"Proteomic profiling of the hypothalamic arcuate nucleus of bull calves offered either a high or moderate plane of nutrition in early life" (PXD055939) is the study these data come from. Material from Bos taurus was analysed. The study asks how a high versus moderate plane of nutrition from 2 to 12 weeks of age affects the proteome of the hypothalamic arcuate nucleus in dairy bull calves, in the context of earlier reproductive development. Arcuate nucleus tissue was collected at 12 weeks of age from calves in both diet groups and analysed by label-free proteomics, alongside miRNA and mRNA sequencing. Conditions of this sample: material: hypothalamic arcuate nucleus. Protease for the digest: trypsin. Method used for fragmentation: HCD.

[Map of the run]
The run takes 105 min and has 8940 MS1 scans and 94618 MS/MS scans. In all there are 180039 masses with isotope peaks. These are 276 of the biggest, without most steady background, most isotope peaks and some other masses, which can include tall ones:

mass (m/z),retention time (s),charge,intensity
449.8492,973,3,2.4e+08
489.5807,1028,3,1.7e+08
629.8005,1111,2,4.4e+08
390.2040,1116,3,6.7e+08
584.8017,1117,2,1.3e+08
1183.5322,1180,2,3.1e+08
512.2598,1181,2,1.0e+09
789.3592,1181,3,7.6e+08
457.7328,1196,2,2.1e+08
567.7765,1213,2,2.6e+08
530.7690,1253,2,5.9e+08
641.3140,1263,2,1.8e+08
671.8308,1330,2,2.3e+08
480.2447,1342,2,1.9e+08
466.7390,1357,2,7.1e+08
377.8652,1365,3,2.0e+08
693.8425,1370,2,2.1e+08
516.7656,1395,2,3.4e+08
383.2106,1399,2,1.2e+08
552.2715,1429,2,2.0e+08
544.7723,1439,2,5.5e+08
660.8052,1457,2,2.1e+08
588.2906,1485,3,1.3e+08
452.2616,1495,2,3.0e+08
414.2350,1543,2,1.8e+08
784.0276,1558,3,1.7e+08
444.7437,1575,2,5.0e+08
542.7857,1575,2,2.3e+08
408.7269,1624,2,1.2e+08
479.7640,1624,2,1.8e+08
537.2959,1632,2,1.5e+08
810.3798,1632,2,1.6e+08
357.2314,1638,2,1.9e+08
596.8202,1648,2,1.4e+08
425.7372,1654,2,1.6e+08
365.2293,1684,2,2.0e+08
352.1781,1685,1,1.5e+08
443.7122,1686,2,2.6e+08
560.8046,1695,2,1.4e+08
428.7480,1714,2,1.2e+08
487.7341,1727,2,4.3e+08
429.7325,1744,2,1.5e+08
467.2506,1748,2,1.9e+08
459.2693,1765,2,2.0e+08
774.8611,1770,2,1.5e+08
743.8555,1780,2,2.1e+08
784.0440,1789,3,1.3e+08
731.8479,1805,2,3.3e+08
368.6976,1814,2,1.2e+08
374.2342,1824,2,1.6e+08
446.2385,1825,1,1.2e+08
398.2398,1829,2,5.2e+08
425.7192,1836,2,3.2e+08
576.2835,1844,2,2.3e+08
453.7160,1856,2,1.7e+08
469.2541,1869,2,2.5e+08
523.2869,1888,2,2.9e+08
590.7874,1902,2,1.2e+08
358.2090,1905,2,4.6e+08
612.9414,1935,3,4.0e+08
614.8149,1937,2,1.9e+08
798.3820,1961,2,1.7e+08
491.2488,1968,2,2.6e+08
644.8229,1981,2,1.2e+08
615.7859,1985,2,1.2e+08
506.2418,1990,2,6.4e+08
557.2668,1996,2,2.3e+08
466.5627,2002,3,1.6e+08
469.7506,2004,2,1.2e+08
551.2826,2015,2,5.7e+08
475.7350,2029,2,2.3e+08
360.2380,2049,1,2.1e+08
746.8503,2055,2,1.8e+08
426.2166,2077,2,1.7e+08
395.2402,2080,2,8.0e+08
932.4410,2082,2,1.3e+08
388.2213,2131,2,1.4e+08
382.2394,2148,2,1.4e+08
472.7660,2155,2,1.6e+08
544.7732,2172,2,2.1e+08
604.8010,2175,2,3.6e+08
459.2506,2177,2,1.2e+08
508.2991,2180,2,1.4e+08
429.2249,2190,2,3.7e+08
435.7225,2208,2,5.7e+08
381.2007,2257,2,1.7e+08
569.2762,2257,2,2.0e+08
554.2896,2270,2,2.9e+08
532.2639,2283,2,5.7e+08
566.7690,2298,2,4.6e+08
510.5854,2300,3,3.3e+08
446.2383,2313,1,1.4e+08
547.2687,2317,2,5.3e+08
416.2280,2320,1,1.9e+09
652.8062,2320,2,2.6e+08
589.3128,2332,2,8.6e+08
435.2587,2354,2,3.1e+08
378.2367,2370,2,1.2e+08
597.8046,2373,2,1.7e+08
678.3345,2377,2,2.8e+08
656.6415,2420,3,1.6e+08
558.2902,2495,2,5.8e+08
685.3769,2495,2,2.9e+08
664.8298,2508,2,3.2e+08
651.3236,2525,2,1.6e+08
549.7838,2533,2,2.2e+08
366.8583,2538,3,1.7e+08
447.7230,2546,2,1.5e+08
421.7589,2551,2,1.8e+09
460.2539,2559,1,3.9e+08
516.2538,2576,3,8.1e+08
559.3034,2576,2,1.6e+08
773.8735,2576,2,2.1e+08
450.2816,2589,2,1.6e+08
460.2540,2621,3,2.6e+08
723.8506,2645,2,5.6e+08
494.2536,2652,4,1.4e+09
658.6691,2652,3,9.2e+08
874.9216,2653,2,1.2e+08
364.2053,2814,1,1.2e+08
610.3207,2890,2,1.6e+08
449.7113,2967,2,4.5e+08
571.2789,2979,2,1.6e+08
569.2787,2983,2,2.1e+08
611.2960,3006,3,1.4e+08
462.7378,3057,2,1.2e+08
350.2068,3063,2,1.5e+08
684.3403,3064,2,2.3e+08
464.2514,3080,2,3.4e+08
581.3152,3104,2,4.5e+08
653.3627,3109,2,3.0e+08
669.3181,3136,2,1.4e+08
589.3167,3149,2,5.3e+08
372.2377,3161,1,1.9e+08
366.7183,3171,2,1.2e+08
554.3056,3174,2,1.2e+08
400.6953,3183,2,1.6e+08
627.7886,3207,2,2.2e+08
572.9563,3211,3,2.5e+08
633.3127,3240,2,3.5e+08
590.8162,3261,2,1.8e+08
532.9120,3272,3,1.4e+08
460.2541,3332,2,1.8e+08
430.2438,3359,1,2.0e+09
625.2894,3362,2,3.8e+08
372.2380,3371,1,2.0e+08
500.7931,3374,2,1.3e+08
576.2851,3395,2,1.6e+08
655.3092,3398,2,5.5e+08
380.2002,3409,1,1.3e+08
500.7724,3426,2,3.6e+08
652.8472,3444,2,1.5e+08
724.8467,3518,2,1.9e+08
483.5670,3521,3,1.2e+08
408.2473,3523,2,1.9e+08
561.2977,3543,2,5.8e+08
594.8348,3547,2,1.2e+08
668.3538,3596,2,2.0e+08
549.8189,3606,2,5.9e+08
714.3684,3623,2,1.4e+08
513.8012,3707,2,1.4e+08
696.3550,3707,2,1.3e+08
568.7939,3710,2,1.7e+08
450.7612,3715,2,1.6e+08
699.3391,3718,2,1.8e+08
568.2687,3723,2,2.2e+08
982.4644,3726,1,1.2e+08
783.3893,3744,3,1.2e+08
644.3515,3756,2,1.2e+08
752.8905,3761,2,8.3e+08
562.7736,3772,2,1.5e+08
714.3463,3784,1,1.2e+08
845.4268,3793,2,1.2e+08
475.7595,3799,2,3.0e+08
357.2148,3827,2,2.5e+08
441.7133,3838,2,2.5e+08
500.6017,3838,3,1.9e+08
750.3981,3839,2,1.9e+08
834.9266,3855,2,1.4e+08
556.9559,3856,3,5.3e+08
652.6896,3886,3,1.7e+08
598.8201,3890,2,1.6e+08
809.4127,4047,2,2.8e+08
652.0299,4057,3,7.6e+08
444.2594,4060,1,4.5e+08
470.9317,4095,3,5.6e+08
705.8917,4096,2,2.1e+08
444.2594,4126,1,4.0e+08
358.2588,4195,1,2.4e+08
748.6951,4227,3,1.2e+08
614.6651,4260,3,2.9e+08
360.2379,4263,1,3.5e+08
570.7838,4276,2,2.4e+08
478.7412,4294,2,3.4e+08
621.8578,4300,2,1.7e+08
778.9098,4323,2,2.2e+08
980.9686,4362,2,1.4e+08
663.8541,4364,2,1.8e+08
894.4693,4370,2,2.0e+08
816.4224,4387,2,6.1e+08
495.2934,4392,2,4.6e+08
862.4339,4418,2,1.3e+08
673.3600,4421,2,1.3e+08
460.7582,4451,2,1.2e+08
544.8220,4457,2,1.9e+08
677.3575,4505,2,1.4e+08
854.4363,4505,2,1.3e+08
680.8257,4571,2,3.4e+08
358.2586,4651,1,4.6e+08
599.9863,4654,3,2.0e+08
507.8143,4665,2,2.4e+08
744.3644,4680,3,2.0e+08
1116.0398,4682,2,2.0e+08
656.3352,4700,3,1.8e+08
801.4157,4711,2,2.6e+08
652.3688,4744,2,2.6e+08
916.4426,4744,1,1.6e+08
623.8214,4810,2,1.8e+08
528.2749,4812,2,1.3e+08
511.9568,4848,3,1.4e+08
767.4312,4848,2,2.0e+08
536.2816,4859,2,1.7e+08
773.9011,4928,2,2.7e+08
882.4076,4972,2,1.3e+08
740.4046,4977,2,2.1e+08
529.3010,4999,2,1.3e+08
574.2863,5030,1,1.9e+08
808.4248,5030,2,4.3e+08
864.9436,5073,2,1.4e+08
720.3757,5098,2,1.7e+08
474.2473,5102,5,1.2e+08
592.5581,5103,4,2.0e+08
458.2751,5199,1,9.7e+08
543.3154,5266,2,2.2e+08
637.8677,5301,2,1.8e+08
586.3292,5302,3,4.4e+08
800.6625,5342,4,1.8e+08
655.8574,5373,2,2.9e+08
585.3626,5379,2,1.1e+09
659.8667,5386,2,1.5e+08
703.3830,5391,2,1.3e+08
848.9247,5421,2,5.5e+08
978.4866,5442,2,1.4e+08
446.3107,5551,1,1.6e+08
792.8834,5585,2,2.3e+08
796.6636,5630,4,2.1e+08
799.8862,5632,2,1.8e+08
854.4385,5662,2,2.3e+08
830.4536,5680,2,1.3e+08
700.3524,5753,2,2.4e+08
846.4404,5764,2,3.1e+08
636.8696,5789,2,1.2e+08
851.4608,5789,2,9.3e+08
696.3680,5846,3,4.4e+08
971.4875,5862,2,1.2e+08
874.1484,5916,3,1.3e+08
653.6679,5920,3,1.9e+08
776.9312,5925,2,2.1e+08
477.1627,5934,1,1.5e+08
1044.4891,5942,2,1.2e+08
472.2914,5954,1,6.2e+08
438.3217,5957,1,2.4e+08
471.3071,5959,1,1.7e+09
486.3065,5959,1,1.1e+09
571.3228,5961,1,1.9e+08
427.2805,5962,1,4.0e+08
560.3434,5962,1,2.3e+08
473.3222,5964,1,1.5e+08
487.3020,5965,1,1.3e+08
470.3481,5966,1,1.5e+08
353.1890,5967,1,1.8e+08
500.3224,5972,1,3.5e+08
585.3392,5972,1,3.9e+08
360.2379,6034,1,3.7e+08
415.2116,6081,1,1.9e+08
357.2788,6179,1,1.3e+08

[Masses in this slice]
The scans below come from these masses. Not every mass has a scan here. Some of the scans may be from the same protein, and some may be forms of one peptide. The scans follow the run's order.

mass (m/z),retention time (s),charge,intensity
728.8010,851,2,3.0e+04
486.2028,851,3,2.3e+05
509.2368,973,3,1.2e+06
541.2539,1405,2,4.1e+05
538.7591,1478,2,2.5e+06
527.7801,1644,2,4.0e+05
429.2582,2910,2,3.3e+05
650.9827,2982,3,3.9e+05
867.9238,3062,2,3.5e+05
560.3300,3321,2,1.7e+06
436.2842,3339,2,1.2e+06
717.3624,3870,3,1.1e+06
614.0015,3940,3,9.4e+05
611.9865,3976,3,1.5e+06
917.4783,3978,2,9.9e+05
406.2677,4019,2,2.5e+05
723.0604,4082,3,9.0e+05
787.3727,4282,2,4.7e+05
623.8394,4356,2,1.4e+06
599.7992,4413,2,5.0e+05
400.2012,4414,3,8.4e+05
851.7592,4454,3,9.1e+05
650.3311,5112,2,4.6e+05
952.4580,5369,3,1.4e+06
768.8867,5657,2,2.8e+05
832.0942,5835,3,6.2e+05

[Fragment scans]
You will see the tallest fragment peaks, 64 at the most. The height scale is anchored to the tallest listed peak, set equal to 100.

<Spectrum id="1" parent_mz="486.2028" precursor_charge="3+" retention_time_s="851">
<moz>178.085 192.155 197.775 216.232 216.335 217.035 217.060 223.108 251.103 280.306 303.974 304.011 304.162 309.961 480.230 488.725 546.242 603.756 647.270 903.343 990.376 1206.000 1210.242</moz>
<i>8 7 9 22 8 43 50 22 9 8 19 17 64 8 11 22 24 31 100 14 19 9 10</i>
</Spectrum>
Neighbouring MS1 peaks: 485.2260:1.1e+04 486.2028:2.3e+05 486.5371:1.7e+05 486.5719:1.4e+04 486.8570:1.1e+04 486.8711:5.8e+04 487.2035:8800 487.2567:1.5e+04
Peaks accounted for:
- y2, 304.162
- y8²⁺, 488.725
- y9²⁺, 546.242
- y10²⁺, 603.756
- y11²⁺, 647.270
- b2, 251.103
- a2, 223.108
Proposed peptide: YSDDGNRETDER
Probability: 90%
Also possible: nothing close

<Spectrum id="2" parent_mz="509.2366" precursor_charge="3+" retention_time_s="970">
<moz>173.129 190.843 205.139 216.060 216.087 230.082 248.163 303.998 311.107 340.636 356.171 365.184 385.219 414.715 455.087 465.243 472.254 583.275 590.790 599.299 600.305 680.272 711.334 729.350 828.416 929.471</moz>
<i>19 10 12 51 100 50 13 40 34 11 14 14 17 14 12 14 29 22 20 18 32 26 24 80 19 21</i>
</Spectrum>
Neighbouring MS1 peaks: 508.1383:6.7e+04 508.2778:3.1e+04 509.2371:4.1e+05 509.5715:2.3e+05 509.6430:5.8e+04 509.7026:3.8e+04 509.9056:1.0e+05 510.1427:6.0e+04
Peaks accounted for:
- y2, 248.163
- y3, 385.219
- y4, 472.254
- y5, 600.305
- y6, 729.350
- y6²⁺, 365.184
- y7, 828.416
- y7²⁺, 414.715
- y8, 929.471
- y8²⁺, 465.243
- b2, 311.107
- y5-NH3, 583.275
- y6-H2O, 711.334
- y6-H2O²⁺, 356.171
- y11-H2O²⁺, 599.299
- b6-H2O, 680.272
Proposed peptide: YM(ox)QSATVEQSHTK
Probability: 99%
Also possible: nothing close

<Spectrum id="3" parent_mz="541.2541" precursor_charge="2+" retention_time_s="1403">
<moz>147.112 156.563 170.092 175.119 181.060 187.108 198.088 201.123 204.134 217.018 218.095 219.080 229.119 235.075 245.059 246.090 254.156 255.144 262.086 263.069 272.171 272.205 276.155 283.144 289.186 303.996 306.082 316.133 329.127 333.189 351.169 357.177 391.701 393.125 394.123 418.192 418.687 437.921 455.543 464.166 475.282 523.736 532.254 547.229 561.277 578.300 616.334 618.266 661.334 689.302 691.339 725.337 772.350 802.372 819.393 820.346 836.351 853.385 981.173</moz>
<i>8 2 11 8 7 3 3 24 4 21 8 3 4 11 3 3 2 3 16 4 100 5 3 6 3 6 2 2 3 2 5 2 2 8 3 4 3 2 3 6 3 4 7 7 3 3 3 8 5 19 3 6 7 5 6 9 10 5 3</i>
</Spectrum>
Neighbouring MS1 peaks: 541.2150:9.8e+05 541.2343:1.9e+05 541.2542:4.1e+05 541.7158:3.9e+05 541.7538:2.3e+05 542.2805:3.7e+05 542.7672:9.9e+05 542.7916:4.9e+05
Peaks accounted for:
- y1, 147.112
- y2, 204.134
- y3, 351.169
- y5, 578.300
- y6, 725.337
- y7, 853.385
- b2, 229.119
- b3, 357.177
- y2-NH3, 187.108
- y5-NH3, 561.277
- y6-CH4SO, 661.334
- y7-NH3²⁺, 418.687
- a2, 201.123
- parent-H2O²⁺, 532.254
Proposed peptide: DIQM(ox)QVM(ox)GK
Probability: 99%
Also possible: nothing close
Likely also present: NM(ox)MAAC(cam)DPR (2+), giving y1 175.119, b2 262.086, y2 272.171, b3 393.125, b4 464.166, y4 547.229, y5 618.266, y6 689.302, y7 820.346

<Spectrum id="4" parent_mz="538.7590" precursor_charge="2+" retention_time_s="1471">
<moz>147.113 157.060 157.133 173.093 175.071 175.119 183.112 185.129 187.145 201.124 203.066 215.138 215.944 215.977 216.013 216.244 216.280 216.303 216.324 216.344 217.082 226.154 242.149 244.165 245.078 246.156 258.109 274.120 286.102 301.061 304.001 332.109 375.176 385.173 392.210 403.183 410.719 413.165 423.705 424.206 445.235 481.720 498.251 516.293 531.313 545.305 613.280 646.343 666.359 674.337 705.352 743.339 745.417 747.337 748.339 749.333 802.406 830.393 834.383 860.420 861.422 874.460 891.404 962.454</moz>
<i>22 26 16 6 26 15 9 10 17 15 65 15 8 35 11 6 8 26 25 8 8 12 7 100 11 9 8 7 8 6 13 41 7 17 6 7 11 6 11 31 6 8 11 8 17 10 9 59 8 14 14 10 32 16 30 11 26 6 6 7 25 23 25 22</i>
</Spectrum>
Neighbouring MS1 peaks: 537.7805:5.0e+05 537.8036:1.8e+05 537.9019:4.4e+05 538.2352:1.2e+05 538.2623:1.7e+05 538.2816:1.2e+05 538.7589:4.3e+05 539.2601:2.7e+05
Peaks accounted for:
- y1, 147.113
- y2, 244.165
- y5, 531.313
- y6, 646.343
- y7, 745.417
- y8, 874.460
- b2, 203.066
- b3, 332.109
- y2-H2O, 226.154
- b4-H2O, 413.165
- a2, 175.071
- VDST internal, 403.183
Proposed peptide: SDEVDSTVPK
Probability: 99%
Also possible: nothing close

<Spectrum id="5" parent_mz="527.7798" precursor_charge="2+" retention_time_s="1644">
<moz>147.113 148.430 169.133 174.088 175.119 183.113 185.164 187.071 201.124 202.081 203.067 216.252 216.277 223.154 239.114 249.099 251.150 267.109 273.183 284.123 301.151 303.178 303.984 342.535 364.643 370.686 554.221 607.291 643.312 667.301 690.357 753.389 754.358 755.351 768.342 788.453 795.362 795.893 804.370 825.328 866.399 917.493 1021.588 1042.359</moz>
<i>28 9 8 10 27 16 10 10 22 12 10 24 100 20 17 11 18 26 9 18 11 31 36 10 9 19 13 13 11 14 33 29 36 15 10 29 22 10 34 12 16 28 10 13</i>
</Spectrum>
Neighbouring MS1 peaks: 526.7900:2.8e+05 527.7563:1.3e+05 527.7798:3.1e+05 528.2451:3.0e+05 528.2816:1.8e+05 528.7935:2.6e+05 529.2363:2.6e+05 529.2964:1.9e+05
Peaks accounted for:
- y1, 147.113
- y7, 788.453
- y8, 917.493
- b2, 267.109
- b5, 554.221
- b6, 667.301
- b7, 795.362
- b2-H2O, 249.099
- a2, 239.114
Proposed peptide: HEASELQIK
Probability: 99%
Also possible: nothing close

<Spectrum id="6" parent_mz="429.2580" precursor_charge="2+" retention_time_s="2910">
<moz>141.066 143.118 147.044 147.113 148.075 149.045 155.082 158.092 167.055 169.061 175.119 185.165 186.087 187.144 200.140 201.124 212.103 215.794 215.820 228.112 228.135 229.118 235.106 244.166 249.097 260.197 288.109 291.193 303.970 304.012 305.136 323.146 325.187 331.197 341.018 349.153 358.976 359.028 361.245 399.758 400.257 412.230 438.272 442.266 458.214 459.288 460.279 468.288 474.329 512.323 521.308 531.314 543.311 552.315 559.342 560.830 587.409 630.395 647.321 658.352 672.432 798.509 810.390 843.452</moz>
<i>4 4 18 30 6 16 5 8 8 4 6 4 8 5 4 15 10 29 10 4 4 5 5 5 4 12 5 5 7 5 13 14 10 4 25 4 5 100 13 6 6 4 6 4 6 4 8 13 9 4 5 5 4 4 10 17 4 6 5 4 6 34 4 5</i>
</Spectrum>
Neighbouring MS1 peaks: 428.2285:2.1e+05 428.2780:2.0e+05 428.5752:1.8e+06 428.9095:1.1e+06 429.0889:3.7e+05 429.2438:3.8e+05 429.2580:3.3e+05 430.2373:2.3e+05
Peaks accounted for:
- y1, 147.113
- y2, 260.197
- y4, 460.279
- y5, 559.342
- y6, 672.432
- b2, 186.087
- y4-H2O, 442.266
- b2-NH3, 169.061
- a2, 158.092
Proposed peptide: NAIVEALK
Probability: 90%
Also possible: nothing close
Likely also present: YGQHPNIITLK (3+), giving b3 349.153, y3 361.245, y4 474.329, y5 587.409, y7 798.509, b7 810.390

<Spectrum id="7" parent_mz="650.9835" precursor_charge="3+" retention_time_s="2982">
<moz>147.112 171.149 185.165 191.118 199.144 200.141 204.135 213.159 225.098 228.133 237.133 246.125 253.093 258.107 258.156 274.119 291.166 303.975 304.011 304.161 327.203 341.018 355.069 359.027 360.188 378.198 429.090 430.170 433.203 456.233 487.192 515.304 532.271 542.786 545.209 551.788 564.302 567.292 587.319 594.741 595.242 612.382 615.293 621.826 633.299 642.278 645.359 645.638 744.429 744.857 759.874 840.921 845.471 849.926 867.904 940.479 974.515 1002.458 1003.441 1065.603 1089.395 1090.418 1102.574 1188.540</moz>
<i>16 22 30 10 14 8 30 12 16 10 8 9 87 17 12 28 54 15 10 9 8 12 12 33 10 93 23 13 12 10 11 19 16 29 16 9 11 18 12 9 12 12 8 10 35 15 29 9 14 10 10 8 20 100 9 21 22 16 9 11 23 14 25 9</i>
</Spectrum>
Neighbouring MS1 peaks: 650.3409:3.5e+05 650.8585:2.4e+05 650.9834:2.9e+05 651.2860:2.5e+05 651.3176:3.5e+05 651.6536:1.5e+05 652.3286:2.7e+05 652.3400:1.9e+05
Peaks accounted for:
- y4, 515.304
- y4²⁺, 258.156
- y11²⁺, 621.826
- y13²⁺, 744.857
- y15²⁺, 849.926
- b2, 253.093
- y15-H2O²⁺, 840.921
- a2, 225.098
Proposed peptide: DHPLMDDSVTPIDSRPR
Probability: 90%
Also possible: nothing close
Likely also present: VVQETVLVEER (2+), giving b2 199.144, y2 304.161, b3 327.203, y3 433.203, y4 532.271, y5 645.359, y6 744.429, y7 845.471, y8 974.515, y9 1102.574

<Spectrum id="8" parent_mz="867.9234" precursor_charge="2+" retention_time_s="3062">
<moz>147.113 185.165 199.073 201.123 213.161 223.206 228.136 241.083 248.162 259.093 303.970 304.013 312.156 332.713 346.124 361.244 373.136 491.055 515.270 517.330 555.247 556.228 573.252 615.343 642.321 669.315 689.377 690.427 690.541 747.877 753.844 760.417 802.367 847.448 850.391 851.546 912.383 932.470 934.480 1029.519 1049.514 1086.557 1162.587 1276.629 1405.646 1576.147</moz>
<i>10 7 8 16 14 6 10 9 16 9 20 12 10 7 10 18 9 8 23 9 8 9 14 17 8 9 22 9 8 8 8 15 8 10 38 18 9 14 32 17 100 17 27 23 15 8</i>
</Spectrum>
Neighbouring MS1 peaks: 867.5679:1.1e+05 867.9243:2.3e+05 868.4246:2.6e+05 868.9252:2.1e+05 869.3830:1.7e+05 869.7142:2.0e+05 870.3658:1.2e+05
Peaks accounted for:
- y1, 147.113
- y2, 248.162
- y3, 361.244
- y5, 517.330
- y7, 689.377
- y8, 760.417
- y9, 847.448
- y10, 934.480
- y11, 1049.514
- y12, 1162.587
- y13, 1276.629
- b2, 201.123
- b5, 573.252
- y6-NH3, 615.343
- y16-H2O²⁺, 802.367
- b3-H2O, 312.156
- b5-H2O, 555.247
- b5-NH3, 556.228
- b6-NH3, 669.315
- VL-CO internal, 185.165
- VL internal, 213.161
- NI internal, 228.136
- EE-H2O internal, 241.083
- EE internal, 259.093
- SEE internal, 346.124
- EEN internal, 373.136
Proposed peptide: LSEENIDSSAGN(deam)GVLTK
Probability: 95%
Also possible: nothing close

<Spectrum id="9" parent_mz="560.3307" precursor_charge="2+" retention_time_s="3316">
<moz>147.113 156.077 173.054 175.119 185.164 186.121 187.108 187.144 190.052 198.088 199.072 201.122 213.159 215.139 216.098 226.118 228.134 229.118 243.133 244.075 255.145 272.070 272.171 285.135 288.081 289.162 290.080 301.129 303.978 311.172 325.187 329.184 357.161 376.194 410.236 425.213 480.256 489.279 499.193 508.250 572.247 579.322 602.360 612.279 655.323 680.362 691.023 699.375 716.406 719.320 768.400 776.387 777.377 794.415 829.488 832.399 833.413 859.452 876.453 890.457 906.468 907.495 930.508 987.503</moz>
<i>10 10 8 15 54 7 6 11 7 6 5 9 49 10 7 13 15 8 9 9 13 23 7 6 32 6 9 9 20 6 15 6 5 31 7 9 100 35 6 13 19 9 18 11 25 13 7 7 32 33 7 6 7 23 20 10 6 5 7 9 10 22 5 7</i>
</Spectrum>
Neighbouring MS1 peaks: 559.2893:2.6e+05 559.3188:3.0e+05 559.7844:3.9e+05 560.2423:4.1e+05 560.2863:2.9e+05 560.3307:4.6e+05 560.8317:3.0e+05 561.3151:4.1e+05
Peaks accounted for:
- y1, 156.077
- y2, 255.145
- y4, 480.256
- y5, 579.322
- y7, 794.415
- y8, 907.495
- b2, 213.159
- a2, 185.164
- INT-H2O internal, 311.172
- VPQ internal, 325.187
- INT internal, 329.184
Proposed peptide: IVINTVPQVH
Probability: 99%
Also possible: nothing close

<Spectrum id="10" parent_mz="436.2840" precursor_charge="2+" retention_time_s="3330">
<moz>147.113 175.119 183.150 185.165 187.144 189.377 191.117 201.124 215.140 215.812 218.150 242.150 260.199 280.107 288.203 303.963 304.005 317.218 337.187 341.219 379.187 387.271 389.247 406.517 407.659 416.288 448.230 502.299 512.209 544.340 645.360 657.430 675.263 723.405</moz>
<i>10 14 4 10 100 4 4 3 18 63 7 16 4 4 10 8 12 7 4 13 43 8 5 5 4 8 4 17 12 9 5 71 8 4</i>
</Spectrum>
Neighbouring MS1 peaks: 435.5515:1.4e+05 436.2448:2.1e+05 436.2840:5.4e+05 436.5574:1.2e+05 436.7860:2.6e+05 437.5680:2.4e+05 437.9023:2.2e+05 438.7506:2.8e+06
Peaks accounted for:
- y1, 147.113
- y2, 218.150
- y3, 317.218
- y4, 416.288
- y6, 657.430
- b2, 215.140
- y2-NH3, 201.124
- a2, 187.144
- LQ internal, 242.150
- LQV internal, 341.219
Proposed peptide: TILQVVAK
Probability: 99%
Also possible: nothing close

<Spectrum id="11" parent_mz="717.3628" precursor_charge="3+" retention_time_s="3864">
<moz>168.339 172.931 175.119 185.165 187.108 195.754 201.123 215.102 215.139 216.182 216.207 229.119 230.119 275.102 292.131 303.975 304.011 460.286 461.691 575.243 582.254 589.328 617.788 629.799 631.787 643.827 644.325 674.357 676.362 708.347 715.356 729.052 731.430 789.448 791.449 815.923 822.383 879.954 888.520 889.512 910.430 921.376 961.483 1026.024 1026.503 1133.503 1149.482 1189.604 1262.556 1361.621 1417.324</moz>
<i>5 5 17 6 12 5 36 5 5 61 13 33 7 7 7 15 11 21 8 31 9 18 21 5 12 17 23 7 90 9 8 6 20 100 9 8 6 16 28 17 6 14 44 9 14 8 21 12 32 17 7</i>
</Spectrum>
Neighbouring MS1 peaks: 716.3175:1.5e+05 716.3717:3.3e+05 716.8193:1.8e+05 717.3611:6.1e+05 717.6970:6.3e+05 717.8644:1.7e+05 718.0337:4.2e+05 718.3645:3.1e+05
Peaks accounted for:
- y1, 175.119
- y4, 460.286
- y5, 589.328
- y6, 676.362
- y7, 789.448
- y8, 888.520
- y14²⁺, 815.923
- y15²⁺, 879.954
- y16²⁺, 961.483
- b2, 229.119
- b9, 1149.482
- b9²⁺, 575.243
- b10, 1262.556
- b10²⁺, 631.787
- b11, 1361.621
- a2, 201.123
- YQ internal, 292.131
Proposed peptide: VEYQEDRNDLVISETALR
Probability: 99%
Also possible: nothing close

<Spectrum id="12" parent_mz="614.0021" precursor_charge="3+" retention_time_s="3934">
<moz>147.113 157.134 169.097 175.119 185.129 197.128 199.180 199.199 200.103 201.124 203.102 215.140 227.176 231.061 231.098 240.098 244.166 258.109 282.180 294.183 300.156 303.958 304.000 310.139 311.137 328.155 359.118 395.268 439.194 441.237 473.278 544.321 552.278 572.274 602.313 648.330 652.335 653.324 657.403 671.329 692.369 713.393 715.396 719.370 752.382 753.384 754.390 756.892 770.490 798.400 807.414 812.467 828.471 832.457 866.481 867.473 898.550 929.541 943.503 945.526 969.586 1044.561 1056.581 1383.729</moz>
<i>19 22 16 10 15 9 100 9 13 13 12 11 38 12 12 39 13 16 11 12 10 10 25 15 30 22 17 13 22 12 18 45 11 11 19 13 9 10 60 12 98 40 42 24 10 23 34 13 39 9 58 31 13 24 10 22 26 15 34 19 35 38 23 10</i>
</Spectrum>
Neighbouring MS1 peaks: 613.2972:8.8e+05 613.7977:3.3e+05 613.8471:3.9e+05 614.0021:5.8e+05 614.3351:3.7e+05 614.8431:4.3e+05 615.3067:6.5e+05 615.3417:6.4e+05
Peaks accounted for:
- y1, 147.113
- y2, 244.166
- y6, 713.393
- y7, 812.467
- y8, 943.503
- y9, 1056.581
- y12, 1383.729
- y12²⁺, 692.369
- y13²⁺, 756.892
- y14²⁺, 807.414
- b2, 227.176
- a2, 199.180
- ITEP internal, 441.237
- PTEIM internal, 572.274
Proposed peptide: LITEPTEIMVSERPPK
Probability: 99%
Also possible: nothing close

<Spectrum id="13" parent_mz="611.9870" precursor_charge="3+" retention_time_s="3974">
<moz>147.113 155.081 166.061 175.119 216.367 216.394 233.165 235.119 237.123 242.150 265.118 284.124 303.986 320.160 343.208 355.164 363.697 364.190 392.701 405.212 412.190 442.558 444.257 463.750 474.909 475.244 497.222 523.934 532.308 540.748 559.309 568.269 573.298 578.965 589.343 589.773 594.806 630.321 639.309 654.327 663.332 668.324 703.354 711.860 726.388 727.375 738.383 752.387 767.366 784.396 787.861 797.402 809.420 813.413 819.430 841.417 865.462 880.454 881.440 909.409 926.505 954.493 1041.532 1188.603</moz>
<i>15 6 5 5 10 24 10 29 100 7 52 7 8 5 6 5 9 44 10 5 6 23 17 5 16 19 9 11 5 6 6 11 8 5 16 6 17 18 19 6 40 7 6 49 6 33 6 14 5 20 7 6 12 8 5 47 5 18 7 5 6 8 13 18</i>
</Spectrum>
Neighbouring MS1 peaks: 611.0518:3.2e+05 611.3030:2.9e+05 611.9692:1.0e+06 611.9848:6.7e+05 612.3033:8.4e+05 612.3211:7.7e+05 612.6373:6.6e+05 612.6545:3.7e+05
Peaks accounted for:
- y1, 175.119
- y3, 343.208
- y4, 444.257
- y5, 573.298
- y6, 630.321
- y7, 727.375
- y7²⁺, 364.190
- y8, 784.396
- y8²⁺, 392.701
- y9, 841.417
- y10, 954.493
- b3, 242.150
- b9, 738.383
- b10, 809.420
- b11, 880.454
- y8-NH3, 767.366
- PGE internal, 284.124
- PGEA internal, 355.164
Proposed peptide: AGLPGEAAAAALGGPGETPAR
Probability: 99%
Also possible: nothing close

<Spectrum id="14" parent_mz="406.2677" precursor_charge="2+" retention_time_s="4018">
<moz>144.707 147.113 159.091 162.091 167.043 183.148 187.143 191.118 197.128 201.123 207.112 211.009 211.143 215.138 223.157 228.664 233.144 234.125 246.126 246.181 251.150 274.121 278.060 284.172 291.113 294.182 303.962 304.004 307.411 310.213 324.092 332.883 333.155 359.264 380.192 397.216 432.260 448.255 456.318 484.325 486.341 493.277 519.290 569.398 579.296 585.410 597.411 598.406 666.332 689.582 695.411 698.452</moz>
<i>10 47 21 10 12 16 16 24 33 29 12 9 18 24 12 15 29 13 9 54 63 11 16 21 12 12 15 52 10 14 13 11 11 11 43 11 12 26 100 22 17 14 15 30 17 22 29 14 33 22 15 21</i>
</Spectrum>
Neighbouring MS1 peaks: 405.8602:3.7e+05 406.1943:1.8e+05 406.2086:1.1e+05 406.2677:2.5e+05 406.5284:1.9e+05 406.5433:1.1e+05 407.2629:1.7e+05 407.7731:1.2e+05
Peaks accounted for:
- y1, 147.113
- y2, 246.181
- y3, 359.264
- y4, 456.318
- y4²⁺, 228.664
- y5, 569.398
- a2, 215.138
- PLV internal, 310.213
Proposed peptide: EILPLVK
Probability: 40%
Also possible: ELLPIVK (40%)
The I/L forms fit the peaks equally well.

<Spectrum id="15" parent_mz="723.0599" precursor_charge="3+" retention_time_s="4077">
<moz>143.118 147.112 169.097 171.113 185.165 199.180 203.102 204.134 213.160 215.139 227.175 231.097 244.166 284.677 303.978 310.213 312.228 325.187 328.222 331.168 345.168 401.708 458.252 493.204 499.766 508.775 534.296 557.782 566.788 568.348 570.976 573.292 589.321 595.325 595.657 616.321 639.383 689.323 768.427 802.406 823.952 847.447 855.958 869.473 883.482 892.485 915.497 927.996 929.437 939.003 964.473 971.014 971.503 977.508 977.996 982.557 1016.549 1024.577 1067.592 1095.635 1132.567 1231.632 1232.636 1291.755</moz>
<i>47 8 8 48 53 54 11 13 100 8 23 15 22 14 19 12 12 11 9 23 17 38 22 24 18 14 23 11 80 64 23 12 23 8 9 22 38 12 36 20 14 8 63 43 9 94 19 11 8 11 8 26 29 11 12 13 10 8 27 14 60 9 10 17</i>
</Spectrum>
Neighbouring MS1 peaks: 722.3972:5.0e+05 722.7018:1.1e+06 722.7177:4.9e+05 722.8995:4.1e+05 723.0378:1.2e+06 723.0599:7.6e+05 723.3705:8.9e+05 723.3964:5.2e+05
Peaks accounted for:
- y9, 1024.577
- y15²⁺, 855.958
- b2, 227.175
- b3, 328.222
- y2-H2O, 215.139
- y15-NH3²⁺, 847.447
- b3-H2O, 310.213
- a2, 199.180
Proposed peptide: LITEPTEIM(ox)VSERPPKPLT
Probability: 60%
Also possible: nothing close

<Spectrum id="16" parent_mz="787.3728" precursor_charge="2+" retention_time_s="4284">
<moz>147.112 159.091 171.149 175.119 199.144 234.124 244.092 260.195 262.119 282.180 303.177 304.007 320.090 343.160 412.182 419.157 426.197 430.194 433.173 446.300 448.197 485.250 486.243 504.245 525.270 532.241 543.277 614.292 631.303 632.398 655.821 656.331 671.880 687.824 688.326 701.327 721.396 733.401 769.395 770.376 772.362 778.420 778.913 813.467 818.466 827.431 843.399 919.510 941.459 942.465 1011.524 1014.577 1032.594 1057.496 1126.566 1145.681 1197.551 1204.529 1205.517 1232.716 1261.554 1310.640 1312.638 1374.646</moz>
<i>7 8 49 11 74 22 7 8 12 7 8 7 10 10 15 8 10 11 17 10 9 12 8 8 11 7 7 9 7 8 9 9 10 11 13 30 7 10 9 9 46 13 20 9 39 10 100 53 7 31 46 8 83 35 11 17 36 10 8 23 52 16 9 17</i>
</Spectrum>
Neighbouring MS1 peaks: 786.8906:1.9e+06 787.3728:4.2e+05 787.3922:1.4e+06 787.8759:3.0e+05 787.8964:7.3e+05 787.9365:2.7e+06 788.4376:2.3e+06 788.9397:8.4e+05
Peaks accounted for:
- y1, 175.119
- y2, 303.177
- y7, 827.431
- y9, 1011.524
- y10, 1126.566
- y11, 1312.638
- b2, 262.119
- b3, 448.197
- b3-H2O, 430.194
- a2, 234.124
- imm W, 159.091
Proposed peptide: NFWDPSPQLDAQR
Probability: 90%
Also possible: nothing close
Likely also present: VVIGM(ox)DVAASEFYR (2+), giving b2 199.144, y3 485.250, y4 614.292, y5 701.327, y6 772.362, y7 843.399, y8 942.465, y9 1057.496, y10 1204.529, y11 1261.554, y12 1374.646

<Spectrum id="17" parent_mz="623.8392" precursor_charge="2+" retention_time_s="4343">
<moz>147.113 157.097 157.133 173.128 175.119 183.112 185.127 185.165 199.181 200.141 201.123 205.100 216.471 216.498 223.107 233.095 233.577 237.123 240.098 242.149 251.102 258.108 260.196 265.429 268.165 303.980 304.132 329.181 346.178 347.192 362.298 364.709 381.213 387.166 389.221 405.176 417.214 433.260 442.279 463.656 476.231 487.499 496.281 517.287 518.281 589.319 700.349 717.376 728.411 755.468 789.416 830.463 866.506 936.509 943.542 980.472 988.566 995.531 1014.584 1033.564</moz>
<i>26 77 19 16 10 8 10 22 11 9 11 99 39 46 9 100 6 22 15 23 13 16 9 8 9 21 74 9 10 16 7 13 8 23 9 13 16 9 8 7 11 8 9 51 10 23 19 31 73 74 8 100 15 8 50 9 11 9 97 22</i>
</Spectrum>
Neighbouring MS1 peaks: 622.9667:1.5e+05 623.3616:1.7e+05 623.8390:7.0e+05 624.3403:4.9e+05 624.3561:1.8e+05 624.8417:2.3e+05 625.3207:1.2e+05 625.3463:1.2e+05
Peaks accounted for:
- y1, 147.113
- y3, 347.192
- y4, 476.231
- y5, 589.319
- y6, 717.376
- y7, 830.463
- y8, 943.542
- y9, 1014.584
- b2, 233.095
- b3, 304.132
- b4, 417.214
- y3-H2O, 329.181
- y6-NH3, 700.349
- a2, 205.100
- a4, 389.221
- AI-CO internal, 157.133
- AI internal, 185.127
- LQ internal, 242.149
Proposed peptide: TMAILQIEAEK
Probability: 99%
Also possible: nothing close

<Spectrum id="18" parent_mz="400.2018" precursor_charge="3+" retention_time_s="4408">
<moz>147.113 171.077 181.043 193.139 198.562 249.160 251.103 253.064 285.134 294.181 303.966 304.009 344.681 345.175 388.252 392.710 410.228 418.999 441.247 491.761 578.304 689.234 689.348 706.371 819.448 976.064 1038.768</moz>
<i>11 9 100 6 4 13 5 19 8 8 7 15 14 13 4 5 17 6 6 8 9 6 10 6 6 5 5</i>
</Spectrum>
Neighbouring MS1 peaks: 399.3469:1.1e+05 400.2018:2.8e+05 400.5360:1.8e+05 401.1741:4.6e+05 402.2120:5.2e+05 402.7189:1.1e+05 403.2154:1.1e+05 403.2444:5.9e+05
Peaks accounted for:
- y1, 147.113
- y2, 294.181
- y3, 441.247
- y4, 578.304
- y5, 706.371
- y6, 819.448
- y6²⁺, 410.228
- y7²⁺, 491.761
- y5-NH3, 689.348
- y5-NH3²⁺, 345.175
Proposed peptide: ESYLQHFFK
Probability: 99%
Also possible: nothing close

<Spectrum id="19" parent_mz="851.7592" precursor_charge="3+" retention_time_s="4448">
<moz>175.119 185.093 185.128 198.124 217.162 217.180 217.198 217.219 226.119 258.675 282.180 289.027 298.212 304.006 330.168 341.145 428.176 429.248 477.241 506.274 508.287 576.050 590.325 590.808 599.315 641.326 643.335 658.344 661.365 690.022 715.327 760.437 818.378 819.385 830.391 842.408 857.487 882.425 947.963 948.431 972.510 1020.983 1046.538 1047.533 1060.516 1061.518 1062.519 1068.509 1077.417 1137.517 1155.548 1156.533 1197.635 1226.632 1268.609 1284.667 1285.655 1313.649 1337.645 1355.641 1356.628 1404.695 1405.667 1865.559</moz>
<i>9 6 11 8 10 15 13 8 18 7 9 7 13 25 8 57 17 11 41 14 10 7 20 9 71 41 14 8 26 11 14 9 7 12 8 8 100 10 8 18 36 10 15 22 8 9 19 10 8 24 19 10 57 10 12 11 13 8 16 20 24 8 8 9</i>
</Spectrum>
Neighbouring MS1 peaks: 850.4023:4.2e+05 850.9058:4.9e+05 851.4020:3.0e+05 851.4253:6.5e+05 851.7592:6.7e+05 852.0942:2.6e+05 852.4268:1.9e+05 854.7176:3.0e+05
Peaks accounted for:
- y1, 175.119
- y5, 477.241
- y6, 590.325
- y7, 661.365
- y8, 760.437
- y9, 857.487
- y9²⁺, 429.248
- y10, 972.510
- y12, 1197.635
- y12²⁺, 599.315
- y13, 1284.667
- b8, 641.326
- b11, 882.425
- b13, 1068.509
- b14, 1155.548
- b15, 1268.609
- b16, 1355.641
- y12-NH3²⁺, 590.808
- y20-NH3²⁺, 947.963
- y22-H2O²⁺, 1061.518
- b7-H2O, 508.287
- b14-H2O, 1137.517
- b16-H2O, 1337.645
- SP internal, 185.093
- AL internal, 185.128
- PQ-CO internal, 198.124
- PQ internal, 226.119
- PQD internal, 341.145
- SPQD internal, 428.176
Proposed peptide: LGAGGGLDPGSADSLSPQDPVALGSSAR with an M+1 precursor
Probability: 90%
Also possible: nothing close

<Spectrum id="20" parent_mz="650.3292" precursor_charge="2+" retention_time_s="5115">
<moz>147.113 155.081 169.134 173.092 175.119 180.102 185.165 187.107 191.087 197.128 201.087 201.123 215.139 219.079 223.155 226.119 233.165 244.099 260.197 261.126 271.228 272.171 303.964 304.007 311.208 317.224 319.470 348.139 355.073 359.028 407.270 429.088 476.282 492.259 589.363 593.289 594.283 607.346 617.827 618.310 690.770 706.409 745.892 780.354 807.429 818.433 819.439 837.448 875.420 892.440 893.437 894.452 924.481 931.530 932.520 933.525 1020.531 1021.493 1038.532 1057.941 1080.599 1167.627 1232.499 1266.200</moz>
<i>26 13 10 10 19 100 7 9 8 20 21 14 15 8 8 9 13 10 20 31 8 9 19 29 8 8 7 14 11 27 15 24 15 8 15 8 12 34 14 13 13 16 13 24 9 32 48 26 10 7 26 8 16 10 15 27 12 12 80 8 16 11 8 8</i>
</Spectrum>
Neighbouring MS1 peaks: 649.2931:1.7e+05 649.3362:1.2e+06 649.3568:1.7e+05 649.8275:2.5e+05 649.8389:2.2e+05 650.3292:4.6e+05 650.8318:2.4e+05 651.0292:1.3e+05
Peaks accounted for:
- y1, 147.113
- y2, 260.197
- y3, 407.270
- y5, 607.346
- y6, 706.409
- y7, 837.448
- y8, 924.481
- y9, 1038.532
- y10²⁺, 593.289
- b2, 261.126
- y7-H2O, 819.439
- y9-H2O, 1020.531
- y9-NH3, 1021.493
- b2-CH4SO, 197.128
- parent-CH4SO²⁺, 617.827
Proposed peptide: LM(ox)NSMVAEFLK with an M+1 precursor
Probability: 99%
Also possible: nothing close

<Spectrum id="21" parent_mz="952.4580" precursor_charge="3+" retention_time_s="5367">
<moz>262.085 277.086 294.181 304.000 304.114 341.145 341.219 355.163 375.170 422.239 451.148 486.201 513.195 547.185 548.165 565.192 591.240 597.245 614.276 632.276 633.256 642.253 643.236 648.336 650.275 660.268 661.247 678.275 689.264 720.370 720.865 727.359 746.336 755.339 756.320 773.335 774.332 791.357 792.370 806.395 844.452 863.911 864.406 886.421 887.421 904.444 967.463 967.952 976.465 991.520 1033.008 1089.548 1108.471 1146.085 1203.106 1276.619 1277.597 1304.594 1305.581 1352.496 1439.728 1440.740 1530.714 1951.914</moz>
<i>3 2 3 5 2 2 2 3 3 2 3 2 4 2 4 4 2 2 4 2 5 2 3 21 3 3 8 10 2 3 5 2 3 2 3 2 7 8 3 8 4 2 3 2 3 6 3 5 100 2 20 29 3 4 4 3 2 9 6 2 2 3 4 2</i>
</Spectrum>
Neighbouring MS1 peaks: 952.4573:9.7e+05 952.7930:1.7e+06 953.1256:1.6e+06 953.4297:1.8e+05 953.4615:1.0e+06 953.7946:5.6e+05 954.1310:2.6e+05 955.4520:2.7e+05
Peaks accounted for:
- y2, 294.181
- y3, 422.239
- y5, 648.336
- y7, 844.452
- y8, 991.520
- y11, 1439.728
- y11²⁺, 720.370
- y13²⁺, 806.395
- y14²⁺, 863.911
- y16, 1951.914
- y16²⁺, 976.465
- y17²⁺, 1033.008
- y18²⁺, 1089.548
- y19²⁺, 1146.085
- y20²⁺, 1203.106
- y21²⁺, 1276.619
- b3, 304.114
- b4, 451.148
- b5, 565.192
- b6, 678.275
- b7, 791.357
- b8, 904.444
- y16-H2O²⁺, 967.463
- y16-NH3²⁺, 967.952
- b5-H2O, 547.185
- b5-NH3, 548.165
- b6-CH4SO, 614.276
- b6-H2O, 660.268
- b6-NH3, 661.247
- b7-CH4SO, 727.359
- b7-NH3, 774.332
- b8-H2O, 886.421
- b8-NH3, 887.421
- M(ox)N internal, 262.085
- EM(ox) internal, 277.086
- PQD internal, 341.145
- NIL internal, 341.219
- PEQ internal, 355.163
- M(ox)NI internal, 375.170
- PQDGD internal, 513.195
- y14²⁺ M+1, 864.406
- y11 M+1, 1440.740
Proposed peptide: SSEM(ox)NILIPQDGDYREFPVPEQFK
Probability: 99%
Also possible: nothing close

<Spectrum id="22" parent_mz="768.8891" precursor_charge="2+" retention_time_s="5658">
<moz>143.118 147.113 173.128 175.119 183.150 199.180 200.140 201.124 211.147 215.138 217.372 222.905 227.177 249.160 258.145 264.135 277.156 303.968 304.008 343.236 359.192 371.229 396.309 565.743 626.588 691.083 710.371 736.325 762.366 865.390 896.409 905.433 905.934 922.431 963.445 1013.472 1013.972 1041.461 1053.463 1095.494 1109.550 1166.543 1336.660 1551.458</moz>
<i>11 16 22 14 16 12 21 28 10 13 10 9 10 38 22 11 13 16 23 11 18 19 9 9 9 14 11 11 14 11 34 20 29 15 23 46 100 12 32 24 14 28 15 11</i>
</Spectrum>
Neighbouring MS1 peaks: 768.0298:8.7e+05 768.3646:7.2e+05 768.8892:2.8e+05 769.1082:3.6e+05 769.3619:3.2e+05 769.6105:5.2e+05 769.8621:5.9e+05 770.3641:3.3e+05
Peaks accounted for:
- y1, 147.113
- y3, 359.192
- y7, 865.390
- y8, 922.431
- y9, 1053.463
- y10, 1166.543
- y12, 1336.660
- b2, 201.124
- b3, 258.145
- b4, 371.229
- a2, 173.128
- a4, 343.236
Proposed peptide: SLGIIMGYIDDPDK
Probability: 90%
Also possible: nothing close

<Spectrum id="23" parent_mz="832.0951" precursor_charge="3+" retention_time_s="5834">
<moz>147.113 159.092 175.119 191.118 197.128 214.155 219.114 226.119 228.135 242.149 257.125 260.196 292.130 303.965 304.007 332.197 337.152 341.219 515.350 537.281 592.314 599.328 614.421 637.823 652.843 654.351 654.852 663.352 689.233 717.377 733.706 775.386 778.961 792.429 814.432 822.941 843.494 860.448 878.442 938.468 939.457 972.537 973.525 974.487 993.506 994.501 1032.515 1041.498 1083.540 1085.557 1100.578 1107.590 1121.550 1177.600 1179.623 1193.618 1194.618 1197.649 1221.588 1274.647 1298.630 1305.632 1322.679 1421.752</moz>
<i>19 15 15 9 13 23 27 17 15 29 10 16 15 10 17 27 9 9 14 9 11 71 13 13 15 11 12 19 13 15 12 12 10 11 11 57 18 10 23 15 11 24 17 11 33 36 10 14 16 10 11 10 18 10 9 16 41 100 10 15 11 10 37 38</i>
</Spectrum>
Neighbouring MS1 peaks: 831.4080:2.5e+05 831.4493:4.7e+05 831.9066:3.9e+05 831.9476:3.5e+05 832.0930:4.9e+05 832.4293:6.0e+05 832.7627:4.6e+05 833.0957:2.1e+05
Peaks accounted for:
- y1, 147.113
- y2, 260.196
- y5, 515.350
- y6, 614.421
- y8, 843.494
- y9, 972.537
- y10, 1100.578
- y11, 1197.649
- y11²⁺, 599.328
- b2, 219.114
- b3, 332.197
- b5, 592.314
- b6, 663.352
- b8, 878.442
- b9, 1041.498
- y11-H2O, 1179.623
- y12-H2O²⁺, 654.351
- y12-NH3²⁺, 654.852
- a2, 191.118
- VAA internal, 242.149
Proposed peptide: AFLLM(ox)ASQYQQPQENDVAALLK
Probability: 99%
Also possible: nothing close

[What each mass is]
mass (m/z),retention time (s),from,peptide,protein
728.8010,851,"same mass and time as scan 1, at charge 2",YSDDGNRETDER,RELCH
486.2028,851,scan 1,YSDDGNRETDER,RELCH
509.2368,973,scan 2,YM(ox)QSATVEQSHTK,SEMA4D
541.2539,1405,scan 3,DIQM(ox)QVM(ox)GK,CAP2
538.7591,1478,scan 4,SDEVDSTVPK,RELCH
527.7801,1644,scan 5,HEASELQIK,TRIP11
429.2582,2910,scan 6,NAIVEALK,TRIP11
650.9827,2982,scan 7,DHPLMDDSVTPIDSRPR,SEMA4D
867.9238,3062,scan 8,LSEENIDSSAGN(deam)GVLTK,RELCH
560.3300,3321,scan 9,IVINTVPQVH,SEMA4D
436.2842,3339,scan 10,TILQVVAK,SEMA4D
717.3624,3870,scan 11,VEYQEDRNDLVISETALR,CAP2
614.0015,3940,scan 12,LITEPTEIMVSERPPK,CAP2
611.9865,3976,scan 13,AGLPGEAAAAALGGPGETPAR,RELCH
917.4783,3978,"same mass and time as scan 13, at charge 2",AGLPGEAAAAALGGPGETPAR,RELCH
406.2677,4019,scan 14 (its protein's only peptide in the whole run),EILPLVK (I or L uncertain),PPP4R4 (rests on one peptide)
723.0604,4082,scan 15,LITEPTEIM(ox)VSERPPKPLT (uncertain),"CAP2, if the peptide is right"
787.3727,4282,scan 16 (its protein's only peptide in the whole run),NFWDPSPQLDAQR,WDR41 (rests on one peptide)
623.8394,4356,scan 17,TMAILQIEAEK,NDUFB5
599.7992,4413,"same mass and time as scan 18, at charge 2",ESYLQHFFK,SEMA4D
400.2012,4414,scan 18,ESYLQHFFK,SEMA4D
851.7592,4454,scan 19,LGAGGGLDPGSADSLSPQDPVALGSSAR with an M+1 precursor,RELCH
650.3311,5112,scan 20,LM(ox)NSMVAEFLK with an M+1 precursor,CAP2
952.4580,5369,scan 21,SSEM(ox)NILIPQDGDYREFPVPEQFK,CAP2
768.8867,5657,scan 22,SLGIIMGYIDDPDK,RELCH
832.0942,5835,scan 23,AFLLM(ox)ASQYQQPQENDVAALLK,CAP2

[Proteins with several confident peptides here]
- Scans 1, 4, 8, 13, 19 and 22: 6 peptides of RAB11-binding protein RELCH (RELCH, A0A3Q1M766). These scans cover residues 39-87, 188-199, 437-446, 659-672 and 884-900 of its 1212 residues.
- Scans 2, 7, 9, 10 and 18: 5 peptides of Semaphorin-4D (SEMA4D, A0A3Q1LQU8). These scans cover residues 342-354, 396-412, 559-567, 634-641 and 713-722 of its 863 residues.
- Scans 3, 11, 12, 20, 21 and 23: 6 peptides of Adenylyl cyclase-associated protein (CAP2, A0A3Q1MG38). These scans cover residues 59-69, 94-115, 341-358, 406-414, 444-467 and 475-490 of its 493 residues. Scan 15 may belong here too.
- Scans 5 and 6: 2 peptides of Thyroid hormone receptor interactor 11 (TRIP11, A0A3Q1MQ84). These scans cover residues 81-89 and 707-714 of its 1975 residues.